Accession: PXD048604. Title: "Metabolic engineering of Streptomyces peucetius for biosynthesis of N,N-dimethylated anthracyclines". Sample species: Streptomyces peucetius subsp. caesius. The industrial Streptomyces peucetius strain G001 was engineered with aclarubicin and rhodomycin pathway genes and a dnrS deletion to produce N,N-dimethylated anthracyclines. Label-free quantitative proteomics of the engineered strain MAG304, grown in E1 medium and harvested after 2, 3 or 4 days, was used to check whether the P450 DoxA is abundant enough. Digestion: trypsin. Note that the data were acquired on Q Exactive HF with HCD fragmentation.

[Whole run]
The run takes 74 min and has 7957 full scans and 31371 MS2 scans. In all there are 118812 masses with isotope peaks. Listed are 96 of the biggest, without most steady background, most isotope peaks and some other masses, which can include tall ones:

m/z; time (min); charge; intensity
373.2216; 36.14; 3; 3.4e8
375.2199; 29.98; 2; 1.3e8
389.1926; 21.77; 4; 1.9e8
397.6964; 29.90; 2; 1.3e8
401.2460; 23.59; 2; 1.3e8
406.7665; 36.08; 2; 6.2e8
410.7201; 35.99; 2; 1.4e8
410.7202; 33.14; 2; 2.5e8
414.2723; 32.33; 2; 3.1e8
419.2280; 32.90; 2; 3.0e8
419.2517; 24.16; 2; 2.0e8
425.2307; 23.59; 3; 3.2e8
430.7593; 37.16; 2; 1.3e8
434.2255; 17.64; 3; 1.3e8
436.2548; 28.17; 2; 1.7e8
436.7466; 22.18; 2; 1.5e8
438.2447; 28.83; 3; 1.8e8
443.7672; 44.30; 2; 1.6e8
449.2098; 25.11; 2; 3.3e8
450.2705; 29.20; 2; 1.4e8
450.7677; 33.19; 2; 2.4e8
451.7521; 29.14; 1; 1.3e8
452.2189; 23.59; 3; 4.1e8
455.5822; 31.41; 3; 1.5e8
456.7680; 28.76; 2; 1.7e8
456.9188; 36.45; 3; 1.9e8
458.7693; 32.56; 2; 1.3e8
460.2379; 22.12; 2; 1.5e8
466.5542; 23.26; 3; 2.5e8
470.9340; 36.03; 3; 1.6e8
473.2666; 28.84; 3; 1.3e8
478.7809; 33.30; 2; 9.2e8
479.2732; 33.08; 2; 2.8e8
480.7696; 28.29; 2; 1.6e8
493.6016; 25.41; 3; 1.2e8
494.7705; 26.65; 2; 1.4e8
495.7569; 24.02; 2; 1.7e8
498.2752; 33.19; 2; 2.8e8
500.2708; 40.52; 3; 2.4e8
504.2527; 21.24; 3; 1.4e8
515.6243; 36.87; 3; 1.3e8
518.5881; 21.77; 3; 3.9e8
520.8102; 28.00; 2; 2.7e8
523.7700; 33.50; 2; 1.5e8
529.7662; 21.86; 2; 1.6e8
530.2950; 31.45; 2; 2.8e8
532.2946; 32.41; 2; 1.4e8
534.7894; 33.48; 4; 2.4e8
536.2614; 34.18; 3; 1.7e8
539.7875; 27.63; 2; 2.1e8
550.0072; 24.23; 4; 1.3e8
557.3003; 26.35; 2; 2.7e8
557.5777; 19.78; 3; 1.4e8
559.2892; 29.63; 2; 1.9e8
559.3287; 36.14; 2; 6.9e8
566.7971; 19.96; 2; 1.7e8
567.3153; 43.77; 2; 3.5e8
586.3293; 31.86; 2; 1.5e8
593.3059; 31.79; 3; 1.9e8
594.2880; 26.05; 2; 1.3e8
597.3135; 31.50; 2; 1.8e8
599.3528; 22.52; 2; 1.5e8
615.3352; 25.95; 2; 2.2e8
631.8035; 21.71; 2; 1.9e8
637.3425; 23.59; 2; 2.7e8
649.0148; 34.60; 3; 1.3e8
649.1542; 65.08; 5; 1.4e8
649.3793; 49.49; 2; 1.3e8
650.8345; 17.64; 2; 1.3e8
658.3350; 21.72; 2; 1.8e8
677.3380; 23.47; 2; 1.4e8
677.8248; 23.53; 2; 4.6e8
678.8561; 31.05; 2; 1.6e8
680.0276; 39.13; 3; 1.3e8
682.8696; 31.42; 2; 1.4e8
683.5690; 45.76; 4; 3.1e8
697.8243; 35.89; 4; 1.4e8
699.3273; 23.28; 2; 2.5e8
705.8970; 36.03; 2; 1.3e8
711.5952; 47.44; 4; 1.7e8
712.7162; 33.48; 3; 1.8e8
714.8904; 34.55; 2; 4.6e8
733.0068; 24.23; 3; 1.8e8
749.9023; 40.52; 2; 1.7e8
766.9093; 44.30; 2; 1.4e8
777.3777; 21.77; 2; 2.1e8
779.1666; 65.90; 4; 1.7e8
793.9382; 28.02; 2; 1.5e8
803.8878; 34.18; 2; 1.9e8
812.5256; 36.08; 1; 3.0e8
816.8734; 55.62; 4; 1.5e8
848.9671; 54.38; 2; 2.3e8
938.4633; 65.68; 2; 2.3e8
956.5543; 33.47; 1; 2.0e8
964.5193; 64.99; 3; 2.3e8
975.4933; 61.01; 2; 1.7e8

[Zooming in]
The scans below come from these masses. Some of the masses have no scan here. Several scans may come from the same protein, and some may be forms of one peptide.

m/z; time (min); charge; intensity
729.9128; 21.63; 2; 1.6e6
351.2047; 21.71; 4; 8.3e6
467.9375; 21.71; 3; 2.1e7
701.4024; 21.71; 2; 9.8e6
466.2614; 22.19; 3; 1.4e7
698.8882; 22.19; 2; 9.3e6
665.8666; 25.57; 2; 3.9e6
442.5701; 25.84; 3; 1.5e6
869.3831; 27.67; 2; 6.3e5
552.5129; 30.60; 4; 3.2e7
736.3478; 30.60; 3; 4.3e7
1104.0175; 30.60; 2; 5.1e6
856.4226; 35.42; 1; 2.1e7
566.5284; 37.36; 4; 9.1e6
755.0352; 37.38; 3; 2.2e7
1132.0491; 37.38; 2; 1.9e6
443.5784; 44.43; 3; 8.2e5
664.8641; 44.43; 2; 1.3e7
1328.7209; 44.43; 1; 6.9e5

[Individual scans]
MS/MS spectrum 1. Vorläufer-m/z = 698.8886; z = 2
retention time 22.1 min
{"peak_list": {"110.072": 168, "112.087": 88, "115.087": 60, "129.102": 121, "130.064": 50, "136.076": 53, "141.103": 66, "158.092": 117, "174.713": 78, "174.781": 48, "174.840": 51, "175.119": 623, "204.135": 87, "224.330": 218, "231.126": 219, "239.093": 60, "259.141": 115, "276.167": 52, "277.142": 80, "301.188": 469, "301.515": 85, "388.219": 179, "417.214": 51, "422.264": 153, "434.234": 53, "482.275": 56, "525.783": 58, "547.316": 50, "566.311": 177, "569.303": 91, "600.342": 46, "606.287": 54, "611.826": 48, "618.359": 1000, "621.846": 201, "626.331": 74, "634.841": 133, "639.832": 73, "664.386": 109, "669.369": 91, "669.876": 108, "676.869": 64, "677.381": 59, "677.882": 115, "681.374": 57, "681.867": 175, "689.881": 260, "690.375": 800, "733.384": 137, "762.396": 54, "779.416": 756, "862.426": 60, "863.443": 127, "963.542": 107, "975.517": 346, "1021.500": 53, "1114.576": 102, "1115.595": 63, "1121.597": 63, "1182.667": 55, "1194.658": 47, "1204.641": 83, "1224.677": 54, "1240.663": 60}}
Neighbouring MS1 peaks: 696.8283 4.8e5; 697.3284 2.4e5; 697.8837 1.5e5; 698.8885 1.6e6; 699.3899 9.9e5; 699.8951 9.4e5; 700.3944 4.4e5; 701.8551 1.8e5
Hits: {"KHRLEDAISATR": "99%"}
Protein: Chaperonin GroEL (groL, A0ABY6IDB0)
Fragment assignments: 110.072: immonium H | 112.087: immonium R-NH3 | 158.092: y1-NH3 | 175.119: y1 | 259.141: y2-NH3 | 276.167: y2 | 417.214: y4-NH3 | 422.264: b3 | 434.234: y4 | 482.275: b8^2+ | 525.783: b9^2+ | 547.316: y5 | 566.311: y10^2+ | 600.342: y6-H2O | 611.826: b11^2+ | 618.359: y6 | 626.331: y11-NH3^2+ | 634.841: y11^2+ | 664.386: b5 | 689.881: prec-H2O^2+ | 690.375: prec-NH3^2+ | 733.384: y7 | 762.396: b6-NH3 | 779.416: b6 | 862.426: y8 | 963.542: b8 | 975.517: y9 | 1114.576: y10-NH3 | 1121.597: b10 | 1204.641: b11-H2O

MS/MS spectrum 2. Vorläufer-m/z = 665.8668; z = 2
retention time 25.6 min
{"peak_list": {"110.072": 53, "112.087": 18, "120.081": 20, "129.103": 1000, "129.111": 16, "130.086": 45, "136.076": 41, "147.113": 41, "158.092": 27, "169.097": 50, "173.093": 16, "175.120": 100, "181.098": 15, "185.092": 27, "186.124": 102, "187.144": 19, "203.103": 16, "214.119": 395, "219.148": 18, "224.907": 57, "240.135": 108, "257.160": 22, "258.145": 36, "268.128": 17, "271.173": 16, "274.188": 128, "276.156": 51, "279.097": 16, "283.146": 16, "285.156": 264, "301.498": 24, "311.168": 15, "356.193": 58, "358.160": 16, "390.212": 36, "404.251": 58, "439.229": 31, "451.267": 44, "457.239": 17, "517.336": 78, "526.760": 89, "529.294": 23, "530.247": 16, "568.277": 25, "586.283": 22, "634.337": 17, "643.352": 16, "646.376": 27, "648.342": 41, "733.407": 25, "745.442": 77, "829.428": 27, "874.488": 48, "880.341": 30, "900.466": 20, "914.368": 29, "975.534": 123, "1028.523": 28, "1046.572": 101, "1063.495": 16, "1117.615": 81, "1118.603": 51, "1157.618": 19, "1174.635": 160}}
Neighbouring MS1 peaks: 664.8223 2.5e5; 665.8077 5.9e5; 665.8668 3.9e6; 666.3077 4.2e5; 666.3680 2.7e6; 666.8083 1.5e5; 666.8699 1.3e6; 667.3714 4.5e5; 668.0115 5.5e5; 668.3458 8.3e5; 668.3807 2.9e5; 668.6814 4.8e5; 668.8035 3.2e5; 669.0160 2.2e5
Hits: {"[+57.0215]-VGAATEVELKEK": "85%"}
Protein: Chaperonin GroEL (groL, A0ABY6IDB0)
Fragment assignments: 129.103: a1 | 130.086: y1-NH3 | 147.113: y1 | 173.093: internal-AT | 186.124: a2 | 214.119: b2 | 257.160: a3 | 258.145: y2-H2O | 276.156: y2 | 285.156: b3 | 356.193: b4 | 358.160: internal-EVE | 404.251: y3 | 439.229: b5-H2O | 457.239: b5 | 517.336: y4 | 568.277: b6-H2O | 586.283: b6 | 646.376: y5 | 745.442: y6 | 874.488: y7 | 975.534: y8 | 1046.572: y9 | 1117.615: y10 | 1157.618: y11-NH3 | 1174.635: y11

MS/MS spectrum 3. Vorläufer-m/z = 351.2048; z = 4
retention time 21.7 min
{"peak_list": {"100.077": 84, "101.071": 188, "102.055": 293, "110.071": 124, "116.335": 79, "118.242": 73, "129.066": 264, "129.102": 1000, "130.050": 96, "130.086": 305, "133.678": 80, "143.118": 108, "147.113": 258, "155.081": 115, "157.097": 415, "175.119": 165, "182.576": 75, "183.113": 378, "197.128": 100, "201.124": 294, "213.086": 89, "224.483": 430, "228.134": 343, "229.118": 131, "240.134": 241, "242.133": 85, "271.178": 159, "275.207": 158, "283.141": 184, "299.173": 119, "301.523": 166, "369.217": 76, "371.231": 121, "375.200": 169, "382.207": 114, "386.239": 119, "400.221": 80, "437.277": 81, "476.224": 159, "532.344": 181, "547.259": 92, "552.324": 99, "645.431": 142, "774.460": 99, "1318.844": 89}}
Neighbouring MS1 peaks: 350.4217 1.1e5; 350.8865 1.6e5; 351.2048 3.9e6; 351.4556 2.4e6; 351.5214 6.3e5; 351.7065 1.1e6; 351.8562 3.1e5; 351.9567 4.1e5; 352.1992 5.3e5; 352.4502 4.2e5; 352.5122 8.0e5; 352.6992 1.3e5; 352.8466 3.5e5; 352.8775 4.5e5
Hits: {"VGAATEVELKEKK": "99%"}
Protein: Chaperonin GroEL (groL, A0ABY6IDB0)
Fragment assignments: 101.071: internal-GA-CO | 102.055: immonium E | 129.066: internal-GA | 129.102: a2 | 130.086: y1-NH3 | 147.113: y1 | 157.097: b2 | 201.124: internal-EV-CO | 228.134: b3 | 229.118: internal-EV | 271.178: a4 | 275.207: y2 | 299.173: b4 | 371.231: internal-ELK | 382.207: b5-H2O | 386.239: y3-H2O | 400.221: b5 | 437.277: y7^2+ | 532.344: y4 | 552.324: y9^2+ | 645.431: y5 | 774.460: y6

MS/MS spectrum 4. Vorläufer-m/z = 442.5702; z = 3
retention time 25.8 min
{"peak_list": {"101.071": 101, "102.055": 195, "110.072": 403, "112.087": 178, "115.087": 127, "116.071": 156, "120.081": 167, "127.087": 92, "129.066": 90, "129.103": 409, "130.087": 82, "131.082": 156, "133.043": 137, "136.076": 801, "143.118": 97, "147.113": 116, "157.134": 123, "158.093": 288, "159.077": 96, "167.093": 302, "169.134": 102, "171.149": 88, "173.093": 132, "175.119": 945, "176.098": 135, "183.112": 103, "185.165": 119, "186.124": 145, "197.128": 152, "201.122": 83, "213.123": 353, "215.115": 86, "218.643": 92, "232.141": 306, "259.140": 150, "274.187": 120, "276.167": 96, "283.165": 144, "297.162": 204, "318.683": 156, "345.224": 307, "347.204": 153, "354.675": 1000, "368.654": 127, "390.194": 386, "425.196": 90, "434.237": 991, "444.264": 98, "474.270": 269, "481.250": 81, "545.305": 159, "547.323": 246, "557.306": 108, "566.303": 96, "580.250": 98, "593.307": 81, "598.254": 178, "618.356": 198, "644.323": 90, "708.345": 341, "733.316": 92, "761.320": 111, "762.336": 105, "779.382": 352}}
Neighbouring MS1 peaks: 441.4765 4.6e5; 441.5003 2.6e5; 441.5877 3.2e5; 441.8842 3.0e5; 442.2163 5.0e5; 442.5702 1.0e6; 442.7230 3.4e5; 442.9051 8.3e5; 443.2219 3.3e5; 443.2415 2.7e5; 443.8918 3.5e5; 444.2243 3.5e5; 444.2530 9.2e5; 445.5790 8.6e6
Against scan 1, this peptide measures about 71.07 Da lighter. The peaks in common include scan 1's y1, y2, y4, y5 and y6. Moved by the same mass: that scan's b6 to 708.345 (b5 here).
Hits: {"[+57.0215]-HRLEDAISATR": "60%", "H[+57.0215]RLEDAISATR": "15%"}
Protein: Chaperonin GroEL (groL, A0ABY6IDB0), if the peptide is right
Fragment assignments (top candidate): 102.055: immonium E | 110.072: immonium H | 112.087: immonium R-NH3 | 131.082: internal-SA-CO | 158.093: y1-NH3 | 159.077: internal-SA | 167.093: a1 | 173.093: internal-AT | 175.119: y1 | 176.098: b2^2+ | 183.112: internal-IS-H2O | 201.122: internal-IS | 259.140: y2-NH3 | 276.167: y2 | 297.162: b4^2+ | 347.204: y3 | 354.675: b5^2+ | 390.194: b6^2+ | 434.237: y4 | 481.250: b8-H2O^2+ | 547.323: y5 | 557.306: y10-H2O^2+ | 618.356: y6 | 708.345: b5 | 779.382: b6

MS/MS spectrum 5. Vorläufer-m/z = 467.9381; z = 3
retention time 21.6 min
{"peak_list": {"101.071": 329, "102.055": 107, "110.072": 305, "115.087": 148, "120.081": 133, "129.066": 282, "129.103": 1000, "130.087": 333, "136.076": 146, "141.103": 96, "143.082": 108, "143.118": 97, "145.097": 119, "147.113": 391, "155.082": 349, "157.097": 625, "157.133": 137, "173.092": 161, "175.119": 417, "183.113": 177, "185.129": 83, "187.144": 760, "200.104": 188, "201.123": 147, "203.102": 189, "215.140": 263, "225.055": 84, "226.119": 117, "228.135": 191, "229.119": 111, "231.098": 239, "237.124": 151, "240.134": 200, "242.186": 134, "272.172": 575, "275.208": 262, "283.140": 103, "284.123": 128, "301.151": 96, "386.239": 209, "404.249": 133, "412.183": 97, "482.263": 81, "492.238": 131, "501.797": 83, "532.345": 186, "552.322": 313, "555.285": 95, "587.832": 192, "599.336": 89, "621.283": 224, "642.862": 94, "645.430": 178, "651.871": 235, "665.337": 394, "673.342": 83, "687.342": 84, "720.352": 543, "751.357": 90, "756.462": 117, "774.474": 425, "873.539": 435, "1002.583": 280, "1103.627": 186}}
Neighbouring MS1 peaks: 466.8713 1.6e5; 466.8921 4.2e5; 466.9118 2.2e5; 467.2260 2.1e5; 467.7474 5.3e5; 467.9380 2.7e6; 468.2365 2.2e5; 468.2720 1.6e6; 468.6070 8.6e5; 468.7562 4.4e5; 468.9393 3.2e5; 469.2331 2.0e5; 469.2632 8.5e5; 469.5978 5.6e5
The same neutral mass as scan 3, at another charge and at about the same time. Shared peaks include that scan's b2, b3, y1, y2, y4, y5, y6 and y9^2+.
Hits: {"VGAATEVELKEKK": "99%"}
Protein: Chaperonin GroEL (groL, A0ABY6IDB0)
Fragment assignments: 101.071: internal-GA-CO | 102.055: immonium E | 115.087: internal-AA-CO | 129.066: internal-GA | 129.103: a2 | 130.087: y1-NH3 | 143.082: internal-AA | 145.097: internal-AT-CO | 147.113: y1 | 155.082: internal-AT-H2O | 157.097: b2 | 173.092: internal-AT | 200.104: internal-GAA | 201.123: internal-EV-CO | 203.102: internal-TE-CO | 228.135: b3 | 229.119: internal-EV | 231.098: internal-TE | 242.186: internal-LK | 275.208: y2 | 301.151: internal-GAAT | 386.239: y3-H2O | 404.249: y3 | 501.797: y8^2+ | 532.345: y4 | 552.322: y9^2+ | 587.832: y10^2+ | 642.862: y12-H2O^2+ | 645.430: y5 | 651.871: y12^2+ | 756.462: y6-H2O | 774.474: y6 | 873.539: y7 | 1002.583: y8 | 1103.627: y9
Further peaks fit a co-eluting peptide: TLVEETSR, 2+, precursor 467.75. Ions: 175.119: y1 | 215.140: b2 | 492.238: y4 | 621.283: y5 | 673.342: b6 | 720.352: y6

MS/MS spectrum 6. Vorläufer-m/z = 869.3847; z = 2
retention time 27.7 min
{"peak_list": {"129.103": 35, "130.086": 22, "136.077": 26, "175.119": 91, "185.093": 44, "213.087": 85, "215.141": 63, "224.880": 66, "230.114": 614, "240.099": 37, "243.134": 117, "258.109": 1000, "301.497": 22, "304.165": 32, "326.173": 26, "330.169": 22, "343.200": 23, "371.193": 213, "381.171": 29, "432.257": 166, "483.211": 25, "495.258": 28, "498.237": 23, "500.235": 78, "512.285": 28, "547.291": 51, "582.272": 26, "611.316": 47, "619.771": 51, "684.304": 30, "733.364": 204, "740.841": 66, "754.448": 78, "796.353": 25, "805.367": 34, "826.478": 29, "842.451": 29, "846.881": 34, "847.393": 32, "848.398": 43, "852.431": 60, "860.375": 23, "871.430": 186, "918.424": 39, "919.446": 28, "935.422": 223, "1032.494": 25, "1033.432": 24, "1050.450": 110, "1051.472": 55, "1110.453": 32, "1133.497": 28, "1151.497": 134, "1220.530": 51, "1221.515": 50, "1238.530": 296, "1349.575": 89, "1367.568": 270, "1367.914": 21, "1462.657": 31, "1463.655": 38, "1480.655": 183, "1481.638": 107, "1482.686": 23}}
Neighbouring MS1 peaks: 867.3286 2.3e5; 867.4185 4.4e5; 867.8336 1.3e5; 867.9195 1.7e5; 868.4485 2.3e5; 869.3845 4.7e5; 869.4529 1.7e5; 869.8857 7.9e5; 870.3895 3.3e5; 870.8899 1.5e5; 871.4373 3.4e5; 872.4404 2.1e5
Hits: {"[+57.0215]-AEIESTDSDWDREK": "55%", "AE[+57.0215]IESTDSDWDREK": "10%"}
Protein: Chaperonin GroEL (groL, A0ABY6IDB0), if the peptide is right
Fragment assignments (top candidate): 129.103: y1-H2O | 130.086: y1-NH3 | 215.141: internal-EI-CO | 230.114: a2 | 240.099: b2-H2O | 243.134: internal-EI | 258.109: b2 | 330.169: internal-IES | 343.200: a3 | 371.193: b3 | 432.257: y3 | 500.235: b4 | 547.291: y4 | 619.771: y10^2+ | 733.364: y5 | 740.841: y12^2+ | 796.353: y13-H2O^2+ | 848.398: y6 | 860.375: prec-H2O^2+ | 935.422: y7 | 1033.432: y8-NH3 | 1050.450: y8 | 1133.497: y9-H2O | 1151.497: y9 | 1220.530: y10-H2O | 1221.515: y10-NH3 | 1238.530: y10 | 1349.575: y11-H2O | 1367.568: y11 | 1462.657: y12-H2O | 1463.655: y12-H2O M+1 | 1480.655: y12

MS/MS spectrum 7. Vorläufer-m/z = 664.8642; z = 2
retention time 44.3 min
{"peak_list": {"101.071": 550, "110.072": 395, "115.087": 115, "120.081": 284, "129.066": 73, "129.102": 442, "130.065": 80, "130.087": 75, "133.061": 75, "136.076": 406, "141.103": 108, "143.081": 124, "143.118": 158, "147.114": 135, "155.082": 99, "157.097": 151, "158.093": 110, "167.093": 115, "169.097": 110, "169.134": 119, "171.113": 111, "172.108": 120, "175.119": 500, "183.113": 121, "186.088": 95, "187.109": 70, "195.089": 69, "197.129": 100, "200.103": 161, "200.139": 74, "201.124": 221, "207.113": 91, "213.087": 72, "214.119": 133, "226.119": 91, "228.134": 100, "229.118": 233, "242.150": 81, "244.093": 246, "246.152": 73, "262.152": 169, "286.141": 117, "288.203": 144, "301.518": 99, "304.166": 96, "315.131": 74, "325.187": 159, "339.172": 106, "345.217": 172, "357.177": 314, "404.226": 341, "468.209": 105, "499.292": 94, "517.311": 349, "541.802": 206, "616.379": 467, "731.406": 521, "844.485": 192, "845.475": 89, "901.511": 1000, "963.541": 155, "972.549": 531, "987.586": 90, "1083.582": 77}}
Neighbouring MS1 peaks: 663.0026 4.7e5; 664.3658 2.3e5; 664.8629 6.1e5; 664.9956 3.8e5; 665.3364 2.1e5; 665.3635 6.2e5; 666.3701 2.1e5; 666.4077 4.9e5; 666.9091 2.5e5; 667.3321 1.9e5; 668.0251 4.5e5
Hits: {"LDQAGLDVLGTAR": "99%"}
Protein: Chaperonin GroEL (groL, A0ABY6IDB0)
Fragment assignments: 101.071: immonium Q | 129.066: internal-AG | 143.118: internal-GL-CO | 158.093: y1-NH3 | 171.113: internal-GL | 172.108: internal-QA-CO | 175.119: y1 | 200.103: internal-QA | 201.124: a2 | 229.118: b2 | 242.150: internal-AGL | 244.093: internal-DQ | 286.141: internal-GLD | 315.131: internal-DQA | 357.177: b3 | 404.226: y4 | 468.209: b5-NH3 | 517.311: y5 | 541.802: y11-H2O^2+ | 616.379: y6 | 731.406: y7 | 844.485: y8 | 901.511: y9 | 972.549: y10

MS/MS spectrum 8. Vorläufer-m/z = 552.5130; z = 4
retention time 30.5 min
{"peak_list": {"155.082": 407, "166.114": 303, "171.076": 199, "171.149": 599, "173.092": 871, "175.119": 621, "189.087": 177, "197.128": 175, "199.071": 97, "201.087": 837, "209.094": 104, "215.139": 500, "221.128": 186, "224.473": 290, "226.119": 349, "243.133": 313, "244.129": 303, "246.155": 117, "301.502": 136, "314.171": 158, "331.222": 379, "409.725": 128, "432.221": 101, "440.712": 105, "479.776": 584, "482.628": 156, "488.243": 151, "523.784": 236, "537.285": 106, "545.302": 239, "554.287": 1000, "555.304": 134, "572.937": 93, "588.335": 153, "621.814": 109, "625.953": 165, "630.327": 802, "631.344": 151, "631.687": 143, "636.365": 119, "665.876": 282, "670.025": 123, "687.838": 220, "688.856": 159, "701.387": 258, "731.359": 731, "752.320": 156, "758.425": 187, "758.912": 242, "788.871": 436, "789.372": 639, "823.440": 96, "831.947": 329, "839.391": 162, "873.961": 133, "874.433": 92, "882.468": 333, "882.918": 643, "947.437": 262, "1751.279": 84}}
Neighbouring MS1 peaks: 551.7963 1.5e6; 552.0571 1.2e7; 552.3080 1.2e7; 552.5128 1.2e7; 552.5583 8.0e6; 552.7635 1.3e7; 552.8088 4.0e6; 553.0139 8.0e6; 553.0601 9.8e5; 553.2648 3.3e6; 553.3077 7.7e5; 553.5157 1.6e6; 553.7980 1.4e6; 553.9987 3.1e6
Hits: {"AEIESTDSDWDREKLQER": "99%"}
Protein: Chaperonin GroEL (groL, A0ABY6IDB0)
Fragment assignments: 173.092: a2 | 175.119: y1 | 201.087: b2 | 314.171: b3 | 432.221: y3 | 479.776: y7^2+ | 537.285: y8^2+ | 545.302: y4 | 621.814: y9-NH3^2+ | 630.327: y9^2+ | 687.838: y10^2+ | 731.359: y11^2+ | 788.871: y12^2+ | 789.372: y12^2+ M+1 | 839.391: y13^2+ | 882.918: y14^2+ | 947.437: y15^2+

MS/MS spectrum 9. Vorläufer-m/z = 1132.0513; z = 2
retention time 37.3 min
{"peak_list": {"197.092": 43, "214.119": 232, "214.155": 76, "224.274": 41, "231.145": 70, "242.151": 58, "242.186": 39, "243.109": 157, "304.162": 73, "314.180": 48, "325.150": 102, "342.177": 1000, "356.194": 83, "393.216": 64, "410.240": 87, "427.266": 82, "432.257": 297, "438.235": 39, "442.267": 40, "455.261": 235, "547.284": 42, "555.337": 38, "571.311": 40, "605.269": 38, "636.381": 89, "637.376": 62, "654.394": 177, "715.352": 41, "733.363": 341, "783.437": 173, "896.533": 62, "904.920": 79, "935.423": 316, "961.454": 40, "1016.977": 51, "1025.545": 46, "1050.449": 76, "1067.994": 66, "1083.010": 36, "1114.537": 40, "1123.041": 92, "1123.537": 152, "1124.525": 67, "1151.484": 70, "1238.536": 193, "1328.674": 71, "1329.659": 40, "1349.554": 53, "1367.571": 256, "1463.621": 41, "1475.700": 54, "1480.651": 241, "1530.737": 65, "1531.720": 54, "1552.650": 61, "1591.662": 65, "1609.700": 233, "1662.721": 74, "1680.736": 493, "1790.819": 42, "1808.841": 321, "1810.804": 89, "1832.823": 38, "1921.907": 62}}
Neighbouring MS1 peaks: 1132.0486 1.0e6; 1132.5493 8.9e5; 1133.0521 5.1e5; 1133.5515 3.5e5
Hits: {"VNQIKAEIESTDSDWDREK": "99%"}
Protein: Chaperonin GroEL (groL, A0ABY6IDB0)
Fragment assignments: 197.092: b2-NH3 | 214.119: b2 | 214.155: internal-QI-CO | 242.151: internal-QI | 242.186: internal-IK | 243.109: internal-NQ | 314.180: a3 | 325.150: b3-NH3 | 342.177: b3 | 356.194: internal-NQI | 427.266: a4 | 432.257: y3 | 438.235: b4-NH3 | 442.267: internal-IKAE | 455.261: b4 | 547.284: y4 | 636.381: b6-H2O | 654.394: b6 | 715.352: y5-H2O | 733.363: y5 | 783.437: b7 | 904.920: y15^2+ | 935.423: y7 | 961.454: y16^2+ | 1016.977: y17-NH3^2+ | 1050.449: y8 | 1123.041: prec-H2O^2+ | 1123.537: prec-NH3^2+ | 1238.536: y10 | 1328.674: b12 | 1349.554: y11-H2O | 1367.571: y11 | 1463.621: y12-NH3 | 1480.651: y12 | 1530.737: b14 | 1609.700: y13 | 1662.721: y14-H2O | 1680.736: y14 | 1790.819: y15-H2O | 1808.841: y15 | 1921.907: y16

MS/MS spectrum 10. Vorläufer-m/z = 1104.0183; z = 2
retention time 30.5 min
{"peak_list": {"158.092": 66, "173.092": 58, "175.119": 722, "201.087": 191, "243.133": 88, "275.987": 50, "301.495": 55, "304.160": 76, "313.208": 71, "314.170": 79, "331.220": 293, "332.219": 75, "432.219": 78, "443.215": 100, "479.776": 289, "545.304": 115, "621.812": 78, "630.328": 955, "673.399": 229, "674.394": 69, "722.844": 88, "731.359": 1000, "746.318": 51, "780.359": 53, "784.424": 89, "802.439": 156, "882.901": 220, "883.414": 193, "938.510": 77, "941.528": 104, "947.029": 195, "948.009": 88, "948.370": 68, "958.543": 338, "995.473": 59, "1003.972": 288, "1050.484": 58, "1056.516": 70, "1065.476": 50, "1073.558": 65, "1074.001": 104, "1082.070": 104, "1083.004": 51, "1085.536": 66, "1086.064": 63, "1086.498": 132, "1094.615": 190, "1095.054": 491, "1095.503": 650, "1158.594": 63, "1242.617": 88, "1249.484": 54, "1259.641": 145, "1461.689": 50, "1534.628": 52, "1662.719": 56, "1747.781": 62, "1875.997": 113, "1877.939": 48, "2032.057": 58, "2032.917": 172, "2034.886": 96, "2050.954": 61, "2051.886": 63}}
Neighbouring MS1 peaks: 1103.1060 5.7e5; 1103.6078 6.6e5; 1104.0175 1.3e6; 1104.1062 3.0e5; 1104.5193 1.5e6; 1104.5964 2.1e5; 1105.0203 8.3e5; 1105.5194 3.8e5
The same neutral mass as scan 8, in a different charge state and at about the same time. Shared peaks include that scan's b2, b3, y1, y3, y4, y9^2+, y11^2+ and y14^2+.
Hits: {"AEIESTDSDWDREKLQER": "99%"}
Protein: Chaperonin GroEL (groL, A0ABY6IDB0)
Fragment assignments: 158.092: y1-NH3 | 173.092: a2 | 175.119: y1 | 201.087: b2 | 243.133: internal-EI | 304.160: y2 | 314.170: b3 | 432.219: y3 | 443.215: b4 | 545.304: y4 | 621.812: y9-NH3^2+ | 630.328: y9^2+ | 673.399: y5 | 722.844: y11-NH3^2+ | 731.359: y11^2+ | 746.318: b7 | 780.359: y12-NH3^2+ | 784.424: y6-H2O | 802.439: y6 | 882.901: y14^2+ | 941.528: y7-NH3 | 948.370: b9 | 958.543: y7 | 995.473: y16-NH3^2+ | 1003.972: y16^2+ | 1073.558: y8 | 1095.503: prec-NH3^2+ | 1242.617: y9-NH3 | 1249.484: b11 | 1259.641: y9 | 1461.689: y11 | 1534.628: b13 | 1662.719: b14 | 1747.781: y14-NH3 | 2032.917: b17

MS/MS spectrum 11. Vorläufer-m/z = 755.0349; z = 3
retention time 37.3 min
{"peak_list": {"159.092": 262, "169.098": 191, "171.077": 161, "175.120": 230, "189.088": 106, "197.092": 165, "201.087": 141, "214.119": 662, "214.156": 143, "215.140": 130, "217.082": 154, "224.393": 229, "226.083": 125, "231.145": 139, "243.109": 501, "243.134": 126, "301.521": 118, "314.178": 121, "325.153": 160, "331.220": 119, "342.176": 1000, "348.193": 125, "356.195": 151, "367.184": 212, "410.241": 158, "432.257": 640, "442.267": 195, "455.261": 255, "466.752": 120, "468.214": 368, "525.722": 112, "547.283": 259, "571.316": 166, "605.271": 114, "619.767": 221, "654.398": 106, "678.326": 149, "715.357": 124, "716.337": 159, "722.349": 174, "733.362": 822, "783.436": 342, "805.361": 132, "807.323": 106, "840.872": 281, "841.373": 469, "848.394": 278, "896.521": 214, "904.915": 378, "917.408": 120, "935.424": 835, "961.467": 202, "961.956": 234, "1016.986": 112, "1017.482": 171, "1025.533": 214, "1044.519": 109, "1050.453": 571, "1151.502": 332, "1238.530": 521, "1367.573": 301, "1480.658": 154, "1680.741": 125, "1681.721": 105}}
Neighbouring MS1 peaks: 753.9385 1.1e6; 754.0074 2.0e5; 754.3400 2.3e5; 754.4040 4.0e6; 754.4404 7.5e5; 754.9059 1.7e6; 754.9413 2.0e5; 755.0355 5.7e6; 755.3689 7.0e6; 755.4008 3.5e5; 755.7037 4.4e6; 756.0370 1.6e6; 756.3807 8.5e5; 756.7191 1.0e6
Same neutral mass as scan 9, in a different charge state and at about the same time. Shared peaks include that scan's y7, y8, y10, y11, y12, y14, y15^2+ and y16^2+.
Hits: {"VNQIKAEIESTDSDWDREK": "99%"}
Protein: Chaperonin GroEL (groL, A0ABY6IDB0)
Fragment assignments: 159.092: immonium W | 171.077: internal-ST-H2O | 189.088: internal-ST | 197.092: b2-NH3 | 201.087: internal-AE | 214.119: b2 | 215.140: internal-EI-CO | 217.082: internal-ES | 243.109: internal-NQ | 243.134: internal-EI | 314.178: a3 | 325.153: b3-NH3 | 342.176: b3 | 356.195: internal-NQI | 367.184: y5^2+ | 432.257: y3 | 442.267: internal-IKAE | 455.261: b4 | 468.214: y7^2+ | 525.722: y8^2+ | 547.283: y4 | 619.767: y10^2+ | 654.398: b6 | 715.357: y5-H2O | 716.337: y5-NH3 | 733.362: y5 | 783.436: b7 | 805.361: y13^2+ | 840.872: y14^2+ | 841.373: y14^2+ M+1 | 848.394: y6 | 896.521: b8 | 904.915: y15^2+ | 917.408: y7-H2O | 935.424: y7 | 961.467: y16^2+ | 1016.986: y17-NH3^2+ | 1017.482: y17-NH3^2+ M+1 | 1050.453: y8 | 1151.502: y9 | 1238.530: y10 | 1367.573: y11 | 1480.658: y12 | 1680.741: y14

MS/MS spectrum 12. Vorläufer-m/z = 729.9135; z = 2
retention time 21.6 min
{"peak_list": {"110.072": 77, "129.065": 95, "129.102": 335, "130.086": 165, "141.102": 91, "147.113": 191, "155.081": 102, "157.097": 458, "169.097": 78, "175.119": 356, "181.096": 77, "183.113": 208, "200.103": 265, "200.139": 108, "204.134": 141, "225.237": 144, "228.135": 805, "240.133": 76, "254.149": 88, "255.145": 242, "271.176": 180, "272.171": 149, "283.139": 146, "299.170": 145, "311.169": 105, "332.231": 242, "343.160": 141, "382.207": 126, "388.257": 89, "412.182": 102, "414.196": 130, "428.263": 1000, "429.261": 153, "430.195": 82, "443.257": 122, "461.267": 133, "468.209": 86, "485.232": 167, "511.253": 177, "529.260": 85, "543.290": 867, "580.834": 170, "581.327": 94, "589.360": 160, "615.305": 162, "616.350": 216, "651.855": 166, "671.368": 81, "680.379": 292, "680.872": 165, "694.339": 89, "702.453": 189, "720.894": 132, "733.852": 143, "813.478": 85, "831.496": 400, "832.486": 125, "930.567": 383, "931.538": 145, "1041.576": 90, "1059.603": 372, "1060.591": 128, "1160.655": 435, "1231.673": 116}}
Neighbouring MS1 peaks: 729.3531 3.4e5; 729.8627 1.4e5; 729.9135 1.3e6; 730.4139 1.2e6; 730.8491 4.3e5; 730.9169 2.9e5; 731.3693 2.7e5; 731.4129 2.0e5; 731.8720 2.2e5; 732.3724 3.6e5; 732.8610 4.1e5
Compared with scan 5, this peptide measures about 57.02 Da heavier. Shared peaks include that scan's b2, b3 and y1. Moved by the same mass: scan 5's y2 to 332.231, y3 to 461.267, y4 to 589.360, y5 to 702.453, y6 to 831.496.
Hits: {"VGAATEVELKEK[+57.0215]K": "75%"}
Protein: Chaperonin GroEL (groL, A0ABY6IDB0), if the peptide is right
Fragment assignments: 129.065: internal-GA | 129.102: a2 | 130.086: y1-NH3 | 147.113: y1 | 157.097: b2 | 200.103: internal-GAA | 200.139: a3 | 228.135: b3 | 271.176: a4 | 299.170: b4 | 332.231: y2 | 382.207: b5-H2O | 443.257: y3-H2O | 461.267: y3 | 511.253: b6-H2O | 529.260: b6 | 580.834: y9^2+ | 589.360: y4 | 616.350: y10^2+ | 651.855: y11^2+ | 671.368: y12-H2O^2+ | 680.379: y12^2+ | 702.453: y5 | 720.894: prec-H2O^2+ | 813.478: y6-H2O | 831.496: y6 | 930.567: y7 | 1041.576: y8-H2O | 1059.603: y8 | 1160.655: y9 | 1231.673: y10

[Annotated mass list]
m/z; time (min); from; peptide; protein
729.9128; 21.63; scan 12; VGAATEVELKEK[+57.0215]K (uncertain); groL, if the peptide is right
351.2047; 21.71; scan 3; VGAATEVELKEKK; groL
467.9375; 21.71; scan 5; VGAATEVELKEKK; groL
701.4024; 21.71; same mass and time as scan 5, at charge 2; VGAATEVELKEKK; groL
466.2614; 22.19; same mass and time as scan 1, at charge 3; KHRLEDAISATR; groL
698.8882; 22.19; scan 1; KHRLEDAISATR; groL
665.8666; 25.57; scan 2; [+57.0215]-VGAATEVELKEK; groL
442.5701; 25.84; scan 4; [+57.0215]-HRLEDAISATR (uncertain); groL, if the peptide is right
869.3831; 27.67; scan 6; [+57.0215]-AEIESTDSDWDREK (uncertain); groL, if the peptide is right
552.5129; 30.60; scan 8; AEIESTDSDWDREKLQER; groL
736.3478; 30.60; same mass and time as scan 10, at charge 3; AEIESTDSDWDREKLQER; groL
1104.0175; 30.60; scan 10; AEIESTDSDWDREKLQER; groL
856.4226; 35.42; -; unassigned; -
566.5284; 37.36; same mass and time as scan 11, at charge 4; VNQIKAEIESTDSDWDREK; groL
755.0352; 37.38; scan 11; VNQIKAEIESTDSDWDREK; groL
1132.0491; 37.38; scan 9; VNQIKAEIESTDSDWDREK; groL
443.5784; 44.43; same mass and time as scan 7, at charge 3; LDQAGLDVLGTAR; groL
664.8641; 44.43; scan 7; LDQAGLDVLGTAR; groL
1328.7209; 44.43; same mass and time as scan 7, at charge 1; LDQAGLDVLGTAR; groL

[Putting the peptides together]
- Scans 1, 2, 3, 5, 7, 8, 9, 10 and 11: 6 peptides of Chaperonin GroEL (groL, A0ABY6IDB0). These scans cover residues 309-321, 346-368 and 381-404 of its 542 residues. Scans 4, 6 and 12 may belong here too.